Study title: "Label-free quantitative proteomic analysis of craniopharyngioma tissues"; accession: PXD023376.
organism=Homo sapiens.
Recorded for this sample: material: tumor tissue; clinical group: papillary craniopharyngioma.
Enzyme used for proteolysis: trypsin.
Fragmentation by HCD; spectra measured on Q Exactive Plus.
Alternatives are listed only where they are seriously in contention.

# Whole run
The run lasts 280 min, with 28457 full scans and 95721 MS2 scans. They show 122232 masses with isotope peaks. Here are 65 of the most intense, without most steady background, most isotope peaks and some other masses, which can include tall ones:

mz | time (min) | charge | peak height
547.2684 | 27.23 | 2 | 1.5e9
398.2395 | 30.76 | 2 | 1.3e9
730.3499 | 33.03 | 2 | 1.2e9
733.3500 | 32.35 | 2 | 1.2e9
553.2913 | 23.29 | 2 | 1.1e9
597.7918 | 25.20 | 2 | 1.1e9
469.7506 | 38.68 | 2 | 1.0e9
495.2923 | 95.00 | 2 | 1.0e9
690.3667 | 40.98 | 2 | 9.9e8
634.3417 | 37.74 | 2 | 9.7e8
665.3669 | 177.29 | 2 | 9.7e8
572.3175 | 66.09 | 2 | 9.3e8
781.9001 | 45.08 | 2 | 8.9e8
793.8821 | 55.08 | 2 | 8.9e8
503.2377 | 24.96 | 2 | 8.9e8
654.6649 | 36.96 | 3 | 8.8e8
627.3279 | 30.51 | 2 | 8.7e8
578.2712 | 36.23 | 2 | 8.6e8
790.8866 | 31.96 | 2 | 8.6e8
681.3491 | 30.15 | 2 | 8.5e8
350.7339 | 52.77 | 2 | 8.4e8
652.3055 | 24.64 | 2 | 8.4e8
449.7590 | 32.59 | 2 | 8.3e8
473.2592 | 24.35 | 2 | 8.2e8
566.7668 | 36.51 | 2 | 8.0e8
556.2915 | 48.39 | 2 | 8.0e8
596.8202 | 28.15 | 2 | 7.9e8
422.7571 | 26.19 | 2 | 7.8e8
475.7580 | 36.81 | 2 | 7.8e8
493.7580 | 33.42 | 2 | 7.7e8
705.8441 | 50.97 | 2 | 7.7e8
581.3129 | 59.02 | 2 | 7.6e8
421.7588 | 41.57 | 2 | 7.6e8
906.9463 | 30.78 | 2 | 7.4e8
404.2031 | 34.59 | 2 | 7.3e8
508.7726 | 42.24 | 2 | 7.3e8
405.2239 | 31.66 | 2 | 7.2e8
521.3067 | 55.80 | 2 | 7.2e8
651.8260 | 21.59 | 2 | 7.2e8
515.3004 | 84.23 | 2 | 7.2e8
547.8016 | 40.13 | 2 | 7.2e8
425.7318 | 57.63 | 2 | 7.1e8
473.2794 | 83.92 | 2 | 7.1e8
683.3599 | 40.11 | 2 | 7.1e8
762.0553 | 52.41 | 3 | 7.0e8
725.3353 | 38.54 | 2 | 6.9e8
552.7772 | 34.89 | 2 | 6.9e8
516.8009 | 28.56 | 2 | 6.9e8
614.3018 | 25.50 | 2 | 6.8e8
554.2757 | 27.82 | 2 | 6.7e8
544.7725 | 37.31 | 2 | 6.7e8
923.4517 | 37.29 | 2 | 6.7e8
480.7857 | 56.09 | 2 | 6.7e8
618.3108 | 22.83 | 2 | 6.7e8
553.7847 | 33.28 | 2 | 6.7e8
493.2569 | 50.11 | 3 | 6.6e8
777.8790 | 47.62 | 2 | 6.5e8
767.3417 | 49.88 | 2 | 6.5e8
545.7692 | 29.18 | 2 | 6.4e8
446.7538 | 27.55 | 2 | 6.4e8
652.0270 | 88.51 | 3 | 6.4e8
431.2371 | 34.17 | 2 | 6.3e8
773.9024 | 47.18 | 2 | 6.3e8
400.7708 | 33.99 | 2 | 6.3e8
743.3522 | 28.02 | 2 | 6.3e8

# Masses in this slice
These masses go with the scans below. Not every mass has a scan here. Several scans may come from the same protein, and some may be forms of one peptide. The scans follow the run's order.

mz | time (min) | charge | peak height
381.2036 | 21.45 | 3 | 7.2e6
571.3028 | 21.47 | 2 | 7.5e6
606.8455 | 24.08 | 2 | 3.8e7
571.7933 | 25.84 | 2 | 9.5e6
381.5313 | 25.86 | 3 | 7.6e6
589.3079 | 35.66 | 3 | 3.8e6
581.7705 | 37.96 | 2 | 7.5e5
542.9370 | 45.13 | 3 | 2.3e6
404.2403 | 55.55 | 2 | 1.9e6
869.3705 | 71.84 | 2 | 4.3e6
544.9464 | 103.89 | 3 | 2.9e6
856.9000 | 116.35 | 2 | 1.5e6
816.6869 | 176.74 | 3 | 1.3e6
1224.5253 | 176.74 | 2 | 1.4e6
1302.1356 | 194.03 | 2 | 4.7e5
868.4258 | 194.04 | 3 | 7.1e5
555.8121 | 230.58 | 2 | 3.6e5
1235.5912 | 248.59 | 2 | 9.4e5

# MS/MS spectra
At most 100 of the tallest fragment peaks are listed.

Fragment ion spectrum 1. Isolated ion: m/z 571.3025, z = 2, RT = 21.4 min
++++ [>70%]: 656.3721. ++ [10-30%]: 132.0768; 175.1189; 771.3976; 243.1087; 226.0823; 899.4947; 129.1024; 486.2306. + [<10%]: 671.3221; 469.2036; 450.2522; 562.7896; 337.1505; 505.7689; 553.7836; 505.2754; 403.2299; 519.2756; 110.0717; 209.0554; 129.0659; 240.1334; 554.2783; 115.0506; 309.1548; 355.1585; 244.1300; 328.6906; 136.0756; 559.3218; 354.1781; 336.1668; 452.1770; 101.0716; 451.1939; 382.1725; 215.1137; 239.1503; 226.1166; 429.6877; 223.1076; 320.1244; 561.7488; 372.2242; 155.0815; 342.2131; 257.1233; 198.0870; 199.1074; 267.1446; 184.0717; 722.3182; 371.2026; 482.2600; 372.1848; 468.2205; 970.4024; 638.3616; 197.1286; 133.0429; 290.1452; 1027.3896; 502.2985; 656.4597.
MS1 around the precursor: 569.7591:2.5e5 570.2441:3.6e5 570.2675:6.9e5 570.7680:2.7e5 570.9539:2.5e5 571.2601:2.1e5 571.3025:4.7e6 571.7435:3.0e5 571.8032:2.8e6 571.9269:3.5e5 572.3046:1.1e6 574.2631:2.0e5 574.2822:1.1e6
Assignment: NQKDPGVLDR
Certainty: 0.99
Fragment ions: [(101.0716, "immonium Q"), (155.0815, "int PG"), (175.1189, "y1+"), (215.1137, "a2+"), (226.0823, "b2-NH3+"), (243.1087, "b2+"), (244.1300, "int KD"), (290.1452, "y2+"), (328.6906, "y6++"), (354.1781, "b3-NH3+"), (371.2026, "b3+"), (372.1848, "int QKD"), (403.2299, "y3+"), (450.2522, "y8++"), (468.2205, "b4-H2O+"), (469.2036, "b4-NH3+"), (482.2600, "int PGVLD"), (486.2306, "b4+"), (502.2985, "y4+"), (505.2754, "y9-H2O++"), (505.7689, "y9-NH3++"), (559.3218, "y5+"), (562.7896, "precursor-NH3++"), (638.3616, "y6-H2O+"), (656.3721, "y6+"), (771.3976, "y7+"), (899.4947, "y8+")]

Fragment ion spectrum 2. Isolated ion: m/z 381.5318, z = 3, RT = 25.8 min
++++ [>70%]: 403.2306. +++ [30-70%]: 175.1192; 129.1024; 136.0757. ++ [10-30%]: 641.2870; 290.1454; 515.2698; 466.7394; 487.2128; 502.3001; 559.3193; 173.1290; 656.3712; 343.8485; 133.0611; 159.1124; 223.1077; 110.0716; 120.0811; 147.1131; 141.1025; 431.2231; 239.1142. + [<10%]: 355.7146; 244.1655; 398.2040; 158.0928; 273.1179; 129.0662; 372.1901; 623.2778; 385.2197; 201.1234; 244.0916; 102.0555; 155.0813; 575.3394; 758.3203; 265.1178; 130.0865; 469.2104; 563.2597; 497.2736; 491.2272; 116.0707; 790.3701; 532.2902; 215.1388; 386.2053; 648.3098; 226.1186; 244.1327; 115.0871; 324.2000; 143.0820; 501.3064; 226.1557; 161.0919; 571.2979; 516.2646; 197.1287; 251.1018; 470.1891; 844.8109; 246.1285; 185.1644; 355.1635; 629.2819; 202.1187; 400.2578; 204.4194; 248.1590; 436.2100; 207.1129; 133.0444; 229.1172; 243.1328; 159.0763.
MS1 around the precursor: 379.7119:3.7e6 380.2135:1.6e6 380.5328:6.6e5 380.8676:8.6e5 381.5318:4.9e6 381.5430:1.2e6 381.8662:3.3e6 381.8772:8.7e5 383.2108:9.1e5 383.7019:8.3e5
Relative to scan 1, the neutral mass is about 0.98 Da heavier. Recurring here: that scan's y1+, y2+, y3+, y4+, y5+ and y6+. Shifted by that mass: scan 1's b2+ to 244.0916, b3+ to 372.1901, b4+ to 487.2128.
Assignment: N(deam)QKDPGVLDR
Certainty: 0.90
Other possibilities: NQ(deam)KDPGVLDR, probability 0.10
The site of the modification is ambiguous.
Fragment ions under the best match: [(155.0813, "int PG"), (158.0928, "y1-NH3+"), (175.1192, "y1+"), (201.1234, "int LD-CO"), (202.1187, "y3++"), (229.1172, "int LD"), (244.0916, "b2+"), (273.1179, "y2-NH3+"), (290.1454, "y2+"), (355.1635, "b3-NH3+"), (372.1901, "b3+"), (385.2197, "y3-H2O+"), (386.2053, "y7++"), (398.2040, "int KDPG"), (403.2306, "y3+"), (469.2104, "b4-H2O+"), (470.1891, "b4-NH3+"), (487.2128, "b4+"), (502.3001, "y4+"), (559.3193, "y5+"), (623.2778, "b6-H2O+"), (641.2870, "b6+"), (656.3712, "y6+")]

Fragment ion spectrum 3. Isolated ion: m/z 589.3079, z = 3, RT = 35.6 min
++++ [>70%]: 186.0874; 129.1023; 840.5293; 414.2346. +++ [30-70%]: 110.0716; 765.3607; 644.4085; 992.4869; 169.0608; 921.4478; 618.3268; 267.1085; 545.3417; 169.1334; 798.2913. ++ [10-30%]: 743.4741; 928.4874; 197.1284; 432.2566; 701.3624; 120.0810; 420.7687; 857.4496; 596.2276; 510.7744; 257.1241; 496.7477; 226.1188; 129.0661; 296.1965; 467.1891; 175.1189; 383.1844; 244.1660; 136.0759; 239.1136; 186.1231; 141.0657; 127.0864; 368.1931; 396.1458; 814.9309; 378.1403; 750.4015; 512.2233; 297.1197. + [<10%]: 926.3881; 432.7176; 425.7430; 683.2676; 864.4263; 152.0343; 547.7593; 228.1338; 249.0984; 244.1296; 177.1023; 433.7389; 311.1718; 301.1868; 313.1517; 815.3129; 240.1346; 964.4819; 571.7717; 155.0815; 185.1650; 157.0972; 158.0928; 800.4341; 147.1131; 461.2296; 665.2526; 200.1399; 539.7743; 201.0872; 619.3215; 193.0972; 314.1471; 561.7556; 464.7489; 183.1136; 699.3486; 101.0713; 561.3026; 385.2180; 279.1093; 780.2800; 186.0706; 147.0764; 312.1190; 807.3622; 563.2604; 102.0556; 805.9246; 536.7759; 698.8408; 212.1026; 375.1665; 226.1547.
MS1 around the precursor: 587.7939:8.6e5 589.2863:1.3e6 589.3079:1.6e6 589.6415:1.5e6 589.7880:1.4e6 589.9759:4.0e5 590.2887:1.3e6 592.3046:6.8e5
Assignment: HEEAESDKPVVIGSIR
Certainty: 0.99
Fragment ions: [(102.0556, "immonium E"), (110.0716, "immonium H"), (158.0928, "y1-NH3+"), (175.1189, "y1+"), (239.1136, "a2+"), (249.0984, "b2-H2O+"), (267.1085, "b2+"), (296.1965, "int PVV"), (378.1403, "b3-H2O+"), (396.1458, "b3+"), (420.7687, "y8++"), (432.2566, "y4+"), (467.1891, "b4+"), (512.2233, "b9++"), (545.3417, "y5+"), (561.7556, "b10++"), (596.2276, "b5+"), (644.4085, "y6+"), (665.2526, "b6-H2O+"), (683.2676, "b6+"), (743.4741, "y7+"), (750.4015, "y14++"), (780.2800, "b7-H2O+"), (798.2913, "b7+"), (805.9246, "y15-H2O++"), (814.9309, "y15++"), (840.5293, "y8+"), (926.3881, "b8+")]

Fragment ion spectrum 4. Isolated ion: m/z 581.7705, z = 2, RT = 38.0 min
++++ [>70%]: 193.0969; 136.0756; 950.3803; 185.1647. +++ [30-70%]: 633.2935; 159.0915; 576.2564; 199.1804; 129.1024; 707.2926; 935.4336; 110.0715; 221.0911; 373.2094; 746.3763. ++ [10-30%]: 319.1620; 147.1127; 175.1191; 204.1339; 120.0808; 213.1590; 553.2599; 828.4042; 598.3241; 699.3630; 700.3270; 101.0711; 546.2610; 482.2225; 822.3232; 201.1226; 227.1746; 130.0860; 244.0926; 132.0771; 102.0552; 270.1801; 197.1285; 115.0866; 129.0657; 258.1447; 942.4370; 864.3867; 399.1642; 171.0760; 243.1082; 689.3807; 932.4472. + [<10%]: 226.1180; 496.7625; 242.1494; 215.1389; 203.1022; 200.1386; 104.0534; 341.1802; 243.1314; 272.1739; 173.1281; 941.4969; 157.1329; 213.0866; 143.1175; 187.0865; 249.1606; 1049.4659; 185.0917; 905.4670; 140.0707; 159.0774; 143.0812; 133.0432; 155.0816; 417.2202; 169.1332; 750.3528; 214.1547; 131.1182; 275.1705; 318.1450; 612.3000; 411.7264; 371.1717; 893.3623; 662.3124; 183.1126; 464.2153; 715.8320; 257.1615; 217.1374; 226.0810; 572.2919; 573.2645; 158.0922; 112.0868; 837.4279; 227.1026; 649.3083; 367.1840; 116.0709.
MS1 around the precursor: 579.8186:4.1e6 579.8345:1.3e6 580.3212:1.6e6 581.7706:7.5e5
Assignment: LVGADMPC(cam)SGR
Certainty: 0.99
Fragment ions: [(104.0534, "immonium M"), (112.0868, "immonium R-NH3"), (133.0432, "immonium C(cam)"), (158.0922, "y1-NH3+"), (175.1191, "y1+"), (185.1647, "a2+"), (213.1590, "b2+"), (244.0926, "int GAD"), (270.1801, "b3+"), (573.2645, "precursor-NH3++"), (576.2564, "y5+"), (707.2926, "y6+"), (822.3232, "y7+"), (893.3623, "y8+"), (950.3803, "y9+")]

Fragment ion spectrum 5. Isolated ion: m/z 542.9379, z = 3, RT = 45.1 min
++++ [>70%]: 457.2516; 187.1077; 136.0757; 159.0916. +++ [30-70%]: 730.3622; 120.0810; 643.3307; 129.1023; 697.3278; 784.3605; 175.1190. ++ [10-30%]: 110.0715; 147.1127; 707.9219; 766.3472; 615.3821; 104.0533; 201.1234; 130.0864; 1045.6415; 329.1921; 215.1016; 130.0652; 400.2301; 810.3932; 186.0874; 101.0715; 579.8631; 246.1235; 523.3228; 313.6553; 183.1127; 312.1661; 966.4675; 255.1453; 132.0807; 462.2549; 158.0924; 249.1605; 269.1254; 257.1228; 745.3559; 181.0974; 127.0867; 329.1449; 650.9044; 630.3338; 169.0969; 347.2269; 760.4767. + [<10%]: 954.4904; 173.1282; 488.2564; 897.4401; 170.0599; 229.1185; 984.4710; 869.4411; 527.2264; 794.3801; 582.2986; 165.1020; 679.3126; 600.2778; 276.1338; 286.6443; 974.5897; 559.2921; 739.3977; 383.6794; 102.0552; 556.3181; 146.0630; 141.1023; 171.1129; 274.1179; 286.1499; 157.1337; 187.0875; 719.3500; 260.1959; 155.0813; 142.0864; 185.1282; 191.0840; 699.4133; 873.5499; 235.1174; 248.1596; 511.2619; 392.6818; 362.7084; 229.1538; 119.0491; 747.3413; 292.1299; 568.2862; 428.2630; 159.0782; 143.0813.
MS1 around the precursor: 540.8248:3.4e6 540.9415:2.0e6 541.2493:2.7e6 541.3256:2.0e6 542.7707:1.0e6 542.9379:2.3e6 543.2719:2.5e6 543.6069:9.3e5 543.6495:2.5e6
Assignment: ERPAGADSLSWGAGPR
Certainty: 0.99
Fragment ions: [(102.0552, "a1+"), (158.0924, "y1-NH3+"), (159.0916, "immonium W"), (165.1020, "y3++"), (175.1190, "y1+"), (186.0874, "int GAG"), (255.1453, "y2-NH3+"), (269.1254, "b2-NH3+"), (286.1499, "b2+"), (312.1661, "y3-NH3+"), (313.6553, "y6-NH3++"), (329.1921, "y3+"), (383.6794, "b8-H2O++"), (392.6818, "b8++"), (400.2301, "y4+"), (457.2516, "y5+"), (511.2619, "b5+"), (582.2986, "b6+"), (643.3307, "y6+"), (679.3126, "b7-H2O+"), (697.3278, "b7+"), (730.3622, "y7+"), (766.3472, "b8-H2O+"), (784.3605, "b8+"), (869.4411, "a9+"), (897.4401, "b9+"), (966.4675, "b10-H2O+"), (984.4710, "b10+")]

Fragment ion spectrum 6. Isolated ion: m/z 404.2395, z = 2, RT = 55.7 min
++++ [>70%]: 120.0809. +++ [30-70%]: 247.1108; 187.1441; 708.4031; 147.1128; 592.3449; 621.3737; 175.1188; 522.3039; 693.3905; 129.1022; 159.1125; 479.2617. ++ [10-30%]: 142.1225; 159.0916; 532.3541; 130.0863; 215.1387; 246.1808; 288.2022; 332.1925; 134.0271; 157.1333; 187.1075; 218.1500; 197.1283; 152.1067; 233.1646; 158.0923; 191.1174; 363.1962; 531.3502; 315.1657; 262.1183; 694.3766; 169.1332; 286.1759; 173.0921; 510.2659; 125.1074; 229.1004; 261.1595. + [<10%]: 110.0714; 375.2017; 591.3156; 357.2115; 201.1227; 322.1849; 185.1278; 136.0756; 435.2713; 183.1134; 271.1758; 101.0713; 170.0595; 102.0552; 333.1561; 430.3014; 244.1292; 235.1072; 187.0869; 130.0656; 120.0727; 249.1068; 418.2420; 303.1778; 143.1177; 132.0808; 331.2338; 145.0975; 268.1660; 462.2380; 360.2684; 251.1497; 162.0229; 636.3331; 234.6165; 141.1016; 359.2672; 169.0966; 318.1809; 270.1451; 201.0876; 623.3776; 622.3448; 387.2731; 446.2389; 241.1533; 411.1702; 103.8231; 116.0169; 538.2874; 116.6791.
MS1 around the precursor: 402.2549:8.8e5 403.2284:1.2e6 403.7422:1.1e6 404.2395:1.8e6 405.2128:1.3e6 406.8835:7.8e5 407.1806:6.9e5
Assignment: VSVSFIR
Certainty: 0.99
Fragment ions: [(120.0809, "immonium F"), (158.0923, "y1-NH3+"), (159.1125, "a2+"), (169.0966, "b2-H2O+"), (175.1188, "y1+"), (187.1075, "b2+"), (268.1660, "b3-H2O+"), (271.1758, "y2-NH3+"), (286.1759, "b3+"), (288.2022, "y2+"), (418.2420, "y3-NH3+"), (435.2713, "y3+"), (522.3039, "y4+"), (621.3737, "y5+"), (708.4031, "y6+")]

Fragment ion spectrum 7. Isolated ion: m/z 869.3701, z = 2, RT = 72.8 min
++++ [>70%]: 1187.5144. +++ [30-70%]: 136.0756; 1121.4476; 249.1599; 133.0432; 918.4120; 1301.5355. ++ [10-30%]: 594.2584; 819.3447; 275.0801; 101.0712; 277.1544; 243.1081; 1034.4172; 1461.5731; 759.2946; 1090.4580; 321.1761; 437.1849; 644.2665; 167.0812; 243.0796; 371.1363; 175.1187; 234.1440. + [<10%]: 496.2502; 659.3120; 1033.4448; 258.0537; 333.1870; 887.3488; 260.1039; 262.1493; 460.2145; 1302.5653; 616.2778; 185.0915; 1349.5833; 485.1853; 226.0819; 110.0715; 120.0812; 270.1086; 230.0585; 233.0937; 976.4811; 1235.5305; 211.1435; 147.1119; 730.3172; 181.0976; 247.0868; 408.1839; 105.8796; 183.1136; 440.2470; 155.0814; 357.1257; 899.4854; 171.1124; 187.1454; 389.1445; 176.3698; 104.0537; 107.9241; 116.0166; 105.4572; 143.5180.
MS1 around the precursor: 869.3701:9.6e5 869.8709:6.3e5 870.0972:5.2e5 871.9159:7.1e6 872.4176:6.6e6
Assignment: LYC(cam)NPGDVC(cam)YYASR
Certainty: 0.99
Fragment ions: [(133.0432, "immonium C(cam)"), (136.0756, "immonium Y"), (155.0814, "int PG"), (175.1187, "y1+"), (247.0868, "int C(cam)N-CO"), (249.1599, "a2+"), (260.1039, "int VC(cam)"), (262.1493, "y2+"), (270.1086, "int PGD"), (275.0801, "int C(cam)N"), (277.1544, "b2+"), (333.1870, "y3+"), (437.1849, "b3+"), (496.2502, "y4+"), (594.2584, "y10++"), (659.3120, "y5+"), (819.3447, "y6+"), (918.4120, "y7+"), (1033.4448, "y8+"), (1090.4580, "y9+"), (1187.5144, "y10+"), (1461.5731, "y12+")]

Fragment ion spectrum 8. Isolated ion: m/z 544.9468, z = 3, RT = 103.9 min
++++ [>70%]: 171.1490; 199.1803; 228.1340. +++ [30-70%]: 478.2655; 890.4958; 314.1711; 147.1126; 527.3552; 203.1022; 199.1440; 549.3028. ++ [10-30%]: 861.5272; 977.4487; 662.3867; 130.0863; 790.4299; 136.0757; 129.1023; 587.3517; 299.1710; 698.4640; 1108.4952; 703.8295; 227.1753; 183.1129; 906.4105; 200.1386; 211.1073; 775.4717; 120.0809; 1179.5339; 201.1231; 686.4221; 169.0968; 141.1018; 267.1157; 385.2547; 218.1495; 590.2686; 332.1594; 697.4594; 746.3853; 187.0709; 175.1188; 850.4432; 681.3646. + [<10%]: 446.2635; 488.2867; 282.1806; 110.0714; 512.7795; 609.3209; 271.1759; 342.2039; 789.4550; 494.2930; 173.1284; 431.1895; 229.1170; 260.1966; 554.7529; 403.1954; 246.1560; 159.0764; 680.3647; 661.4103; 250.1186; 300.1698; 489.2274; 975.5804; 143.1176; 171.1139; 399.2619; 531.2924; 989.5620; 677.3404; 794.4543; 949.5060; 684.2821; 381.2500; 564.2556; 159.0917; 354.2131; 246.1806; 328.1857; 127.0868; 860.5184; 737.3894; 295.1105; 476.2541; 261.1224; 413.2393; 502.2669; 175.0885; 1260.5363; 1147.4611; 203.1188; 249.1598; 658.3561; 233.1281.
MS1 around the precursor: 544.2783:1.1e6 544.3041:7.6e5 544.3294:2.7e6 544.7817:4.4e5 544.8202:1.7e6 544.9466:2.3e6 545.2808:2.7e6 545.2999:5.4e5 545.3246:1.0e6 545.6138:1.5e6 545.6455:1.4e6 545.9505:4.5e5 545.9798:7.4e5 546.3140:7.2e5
Assignment: LIGGLAMAC(cam)HDSFLK
Certainty: 0.99
Fragment ions: [(110.0714, "immonium H"), (120.0809, "immonium F"), (129.1023, "y1-H2O+"), (130.0863, "y1-NH3+"), (147.1126, "y1+"), (199.1803, "a2+"), (227.1753, "b2+"), (228.1340, "int IGG"), (260.1966, "y2+"), (299.1710, "int GGLA"), (489.2274, "y8++"), (494.2930, "y4+"), (554.7529, "y9++"), (590.2686, "y10++"), (609.3209, "y5+"), (703.8295, "y13++"), (746.3853, "y6+"), (906.4105, "y7+"), (977.4487, "y8+"), (1108.4952, "y9+"), (1179.5339, "y10+")]

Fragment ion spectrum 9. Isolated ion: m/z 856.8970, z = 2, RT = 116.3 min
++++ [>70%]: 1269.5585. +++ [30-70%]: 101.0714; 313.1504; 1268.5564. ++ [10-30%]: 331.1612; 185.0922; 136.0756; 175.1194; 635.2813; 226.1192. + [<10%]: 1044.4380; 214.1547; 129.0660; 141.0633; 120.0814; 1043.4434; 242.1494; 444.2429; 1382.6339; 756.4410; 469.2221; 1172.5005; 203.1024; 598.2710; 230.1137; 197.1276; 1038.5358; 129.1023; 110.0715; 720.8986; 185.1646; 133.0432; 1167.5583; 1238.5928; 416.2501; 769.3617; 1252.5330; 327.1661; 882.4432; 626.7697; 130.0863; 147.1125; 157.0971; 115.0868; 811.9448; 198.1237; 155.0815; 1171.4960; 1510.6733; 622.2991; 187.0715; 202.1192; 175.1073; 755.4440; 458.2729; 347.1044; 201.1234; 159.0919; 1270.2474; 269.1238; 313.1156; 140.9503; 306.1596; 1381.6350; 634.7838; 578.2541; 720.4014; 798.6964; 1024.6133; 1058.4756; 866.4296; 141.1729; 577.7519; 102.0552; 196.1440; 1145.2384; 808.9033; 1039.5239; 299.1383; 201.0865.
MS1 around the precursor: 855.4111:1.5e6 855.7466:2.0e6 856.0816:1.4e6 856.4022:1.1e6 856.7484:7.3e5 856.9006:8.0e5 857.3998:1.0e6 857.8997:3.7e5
Assignment: TTQIPQ(deam)WC(cam)VEYMR
Certainty: 0.80
Other possibilities: TTQIPQWC(cam)VEYMR via the M+1 peak, probability 0.15
Deamidation and a 13C precursor both add about 1 Da.
Fragment ions under the best match: [(101.0714, "immonium Q"), (102.0552, "immonium E"), (133.0432, "immonium C(cam)"), (136.0756, "immonium Y"), (159.0919, "immonium W"), (175.1073, "a2+"), (175.1194, "y1+"), (185.0922, "b2-H2O+"), (202.1192, "int TQ-CO"), (203.1024, "b2+"), (214.1547, "int QI-CO"), (230.1137, "int TQ"), (242.1494, "int QI"), (306.1596, "y2+"), (313.1504, "b3-H2O+"), (331.1612, "b3+"), (416.2501, "a4+"), (444.2429, "b4+"), (469.2221, "y3+"), (577.7519, "y8-H2O++"), (578.2541, "y8-H2O++ isotope"), (598.2710, "y4+"), (626.7697, "y9-NH3++"), (635.2813, "y9++"), (1043.4434, "y7+"), (1172.5005, "y8+"), (1252.5330, "y9-NH3+"), (1269.5585, "y9+"), (1382.6339, "y10+"), (1510.6733, "y11+")]

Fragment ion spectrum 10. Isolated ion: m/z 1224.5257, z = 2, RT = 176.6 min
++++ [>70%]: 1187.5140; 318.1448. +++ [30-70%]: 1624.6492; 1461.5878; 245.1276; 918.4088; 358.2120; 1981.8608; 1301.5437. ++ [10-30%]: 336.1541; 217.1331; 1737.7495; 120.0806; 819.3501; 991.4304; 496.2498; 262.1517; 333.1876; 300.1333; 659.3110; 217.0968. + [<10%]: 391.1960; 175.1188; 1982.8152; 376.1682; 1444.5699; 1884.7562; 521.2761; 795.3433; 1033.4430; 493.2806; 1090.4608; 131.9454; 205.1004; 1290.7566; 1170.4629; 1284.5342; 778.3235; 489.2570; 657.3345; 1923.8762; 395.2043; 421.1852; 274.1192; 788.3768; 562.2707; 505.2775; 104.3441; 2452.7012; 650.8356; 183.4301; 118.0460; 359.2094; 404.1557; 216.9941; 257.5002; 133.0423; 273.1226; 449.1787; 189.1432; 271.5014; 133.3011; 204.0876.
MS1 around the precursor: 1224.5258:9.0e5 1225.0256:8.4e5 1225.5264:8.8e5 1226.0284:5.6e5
Relative to scan 7, the neutral mass is about 710.31 Da heavier. Recurring here: scan 7's y4+, y5+, y6+, y7+, y8+, y9+, y10+ and y12+.
Assignment: FSTMPFLYC(cam)NPGDVC(cam)YYASR
Certainty: 0.99
Fragment ions: [(120.0806, "immonium F"), (133.0423, "immonium C(cam)"), (175.1188, "y1+"), (217.0968, "b2-H2O+"), (245.1276, "y2-NH3+"), (262.1517, "y2+"), (318.1448, "b3-H2O+"), (333.1876, "y3+"), (336.1541, "b3+"), (358.2120, "int PFL"), (376.1682, "int MPF"), (449.1787, "b4-H2O+"), (496.2498, "y4+"), (521.2761, "int PFLY"), (659.3110, "y5+"), (795.3433, "int PFLYC(cam)N"), (819.3501, "y6+"), (918.4088, "y7+"), (991.4304, "y16++"), (1033.4430, "y8+"), (1090.4608, "y9+"), (1187.5140, "y10+"), (1284.5342, "y11-NH3+"), (1301.5437, "y11+"), (1444.5699, "y12-NH3+"), (1461.5878, "y12+"), (1624.6492, "y13+"), (1737.7495, "y14+"), (1981.8608, "y16+")]

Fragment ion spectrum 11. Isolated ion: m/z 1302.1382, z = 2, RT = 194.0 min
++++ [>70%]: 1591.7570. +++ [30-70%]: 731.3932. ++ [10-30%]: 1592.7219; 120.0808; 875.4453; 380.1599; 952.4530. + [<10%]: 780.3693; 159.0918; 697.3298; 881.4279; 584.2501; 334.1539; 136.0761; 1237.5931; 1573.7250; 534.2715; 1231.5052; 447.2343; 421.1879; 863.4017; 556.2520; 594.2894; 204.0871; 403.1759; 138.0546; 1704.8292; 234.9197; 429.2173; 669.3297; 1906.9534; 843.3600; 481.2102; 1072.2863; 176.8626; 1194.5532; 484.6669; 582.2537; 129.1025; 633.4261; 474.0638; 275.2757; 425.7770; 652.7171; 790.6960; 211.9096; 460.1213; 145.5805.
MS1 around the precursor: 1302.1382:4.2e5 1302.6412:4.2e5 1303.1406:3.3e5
Assignment: YSFWLTTIPEQSFQGSPSADTLK
Certainty: 0.90
Fragment ions: [(120.0808, "immonium F"), (129.1025, "y1-H2O+"), (136.0761, "immonium Y"), (159.0918, "immonium W"), (334.1539, "int FW"), (380.1599, "b3-H2O+"), (403.1759, "int SFW-H2O"), (421.1879, "int SFW"), (534.2715, "int SFWL"), (556.2520, "a4+"), (584.2501, "b4+"), (697.3298, "b5+"), (731.3932, "y7+"), (780.3693, "b6-H2O+"), (875.4453, "y9+"), (881.4279, "b7-H2O+"), (1237.5931, "y12+"), (1573.7250, "y15-H2O+"), (1591.7570, "y15+"), (1704.8292, "y16+"), (1906.9534, "y18+")]

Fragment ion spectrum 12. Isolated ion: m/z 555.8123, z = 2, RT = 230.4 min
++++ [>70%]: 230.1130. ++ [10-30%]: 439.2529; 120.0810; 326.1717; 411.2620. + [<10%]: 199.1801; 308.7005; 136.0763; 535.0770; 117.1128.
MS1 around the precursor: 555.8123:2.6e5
Assignment: no reliable match

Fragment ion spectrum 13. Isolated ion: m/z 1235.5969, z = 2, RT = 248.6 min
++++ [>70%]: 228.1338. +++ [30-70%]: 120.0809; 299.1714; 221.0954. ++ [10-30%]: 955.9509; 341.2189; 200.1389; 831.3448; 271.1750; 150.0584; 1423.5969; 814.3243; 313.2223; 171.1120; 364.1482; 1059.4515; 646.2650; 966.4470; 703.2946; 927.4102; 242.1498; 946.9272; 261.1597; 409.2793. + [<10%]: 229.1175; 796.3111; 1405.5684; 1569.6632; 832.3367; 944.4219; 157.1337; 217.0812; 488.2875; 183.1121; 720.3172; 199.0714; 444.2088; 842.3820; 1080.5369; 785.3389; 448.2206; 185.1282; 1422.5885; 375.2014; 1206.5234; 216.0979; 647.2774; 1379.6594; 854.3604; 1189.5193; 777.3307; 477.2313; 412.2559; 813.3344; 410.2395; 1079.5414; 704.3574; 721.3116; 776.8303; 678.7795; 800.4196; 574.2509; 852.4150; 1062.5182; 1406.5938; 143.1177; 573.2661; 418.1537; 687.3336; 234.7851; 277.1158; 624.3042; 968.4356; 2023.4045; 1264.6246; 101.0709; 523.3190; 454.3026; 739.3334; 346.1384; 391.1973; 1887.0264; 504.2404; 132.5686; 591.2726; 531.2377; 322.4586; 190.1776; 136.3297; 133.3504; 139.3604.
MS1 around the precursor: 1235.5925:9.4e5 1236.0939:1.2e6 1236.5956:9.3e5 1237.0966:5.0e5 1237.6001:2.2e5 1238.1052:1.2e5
Assignment: LDTNSDGQLDFSEFLNLIGGLAM
Certainty: 0.99
Fragment ions: [(101.0709, "immonium Q"), (120.0809, "immonium F"), (150.0584, "y1+"), (221.0954, "y2+"), (228.1338, "int IGG"), (229.1175, "b2+"), (242.1498, "int GLA"), (299.1714, "int GQL"), (341.2189, "int LNL"), (346.1384, "int FSE-H2O"), (364.1482, "int FSE"), (375.2014, "int FLN"), (391.1973, "y4+"), (418.1537, "int DTNS"), (444.2088, "b4+"), (448.2206, "y5+"), (454.3026, "int LNLI"), (477.2313, "int SEFL"), (488.2875, "int FLNL"), (504.2404, "int QLDF"), (531.2377, "b5+"), (646.2650, "b6+"), (703.2946, "b7+"), (813.3344, "b8-H2O+"), (814.3243, "b8-NH3+"), (831.3448, "b8+"), (927.4102, "b9-NH3+"), (944.4219, "b9+"), (1059.4515, "b10+"), (1206.5234, "b11+"), (1405.5684, "b13-NH3+"), (1422.5885, "b13+"), (1569.6632, "b14+")]

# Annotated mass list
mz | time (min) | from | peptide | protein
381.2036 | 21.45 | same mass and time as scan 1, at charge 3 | NQKDPGVLDR | S100A11
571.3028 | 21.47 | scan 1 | NQKDPGVLDR | S100A11
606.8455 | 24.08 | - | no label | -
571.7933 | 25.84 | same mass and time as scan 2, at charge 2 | N(deam)QKDPGVLDR (site uncertain) | S100A11
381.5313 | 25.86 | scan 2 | N(deam)QKDPGVLDR (site uncertain) | S100A11
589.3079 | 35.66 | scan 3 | HEEAESDKPVVIGSIR | CRYBG1
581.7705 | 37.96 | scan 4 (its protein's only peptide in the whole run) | LVGADMPC(cam)SGR | CD163L1 (rests on one peptide)
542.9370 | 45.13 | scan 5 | ERPAGADSLSWGAGPR | ABCB6
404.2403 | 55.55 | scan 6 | VSVSFIR | MYO5A
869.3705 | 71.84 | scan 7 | LYC(cam)NPGDVC(cam)YYASR | COL4A2
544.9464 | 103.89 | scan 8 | LIGGLAMAC(cam)HDSFLK | S100A11
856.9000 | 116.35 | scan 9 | TTQIPQ(deam)WC(cam)VEYMR (uncertain) | DHX15
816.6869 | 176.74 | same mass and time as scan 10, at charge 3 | FSTMPFLYC(cam)NPGDVC(cam)YYASR | COL4A2
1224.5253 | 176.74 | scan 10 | FSTMPFLYC(cam)NPGDVC(cam)YYASR | COL4A2
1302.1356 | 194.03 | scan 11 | YSFWLTTIPEQSFQGSPSADTLK | COL4A2
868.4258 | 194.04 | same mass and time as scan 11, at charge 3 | YSFWLTTIPEQSFQGSPSADTLK | COL4A2
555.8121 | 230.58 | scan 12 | no label | -
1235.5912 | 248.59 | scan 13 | LDTNSDGQLDFSEFLNLIGGLAM | S100A11

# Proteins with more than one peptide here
- Scans 1, 2, 8 and 13: 3 peptides of Protein S100-A11 (S100A11, P31949). These scans cover residues 53-62 and 67-97 of its 105 residues.
- Scans 7, 10 and 11: 3 peptides of Collagen alpha-2(IV) chain (COL4A2, P08572). These scans cover residues 1541-1560 and 1672-1694 of its 1712 residues.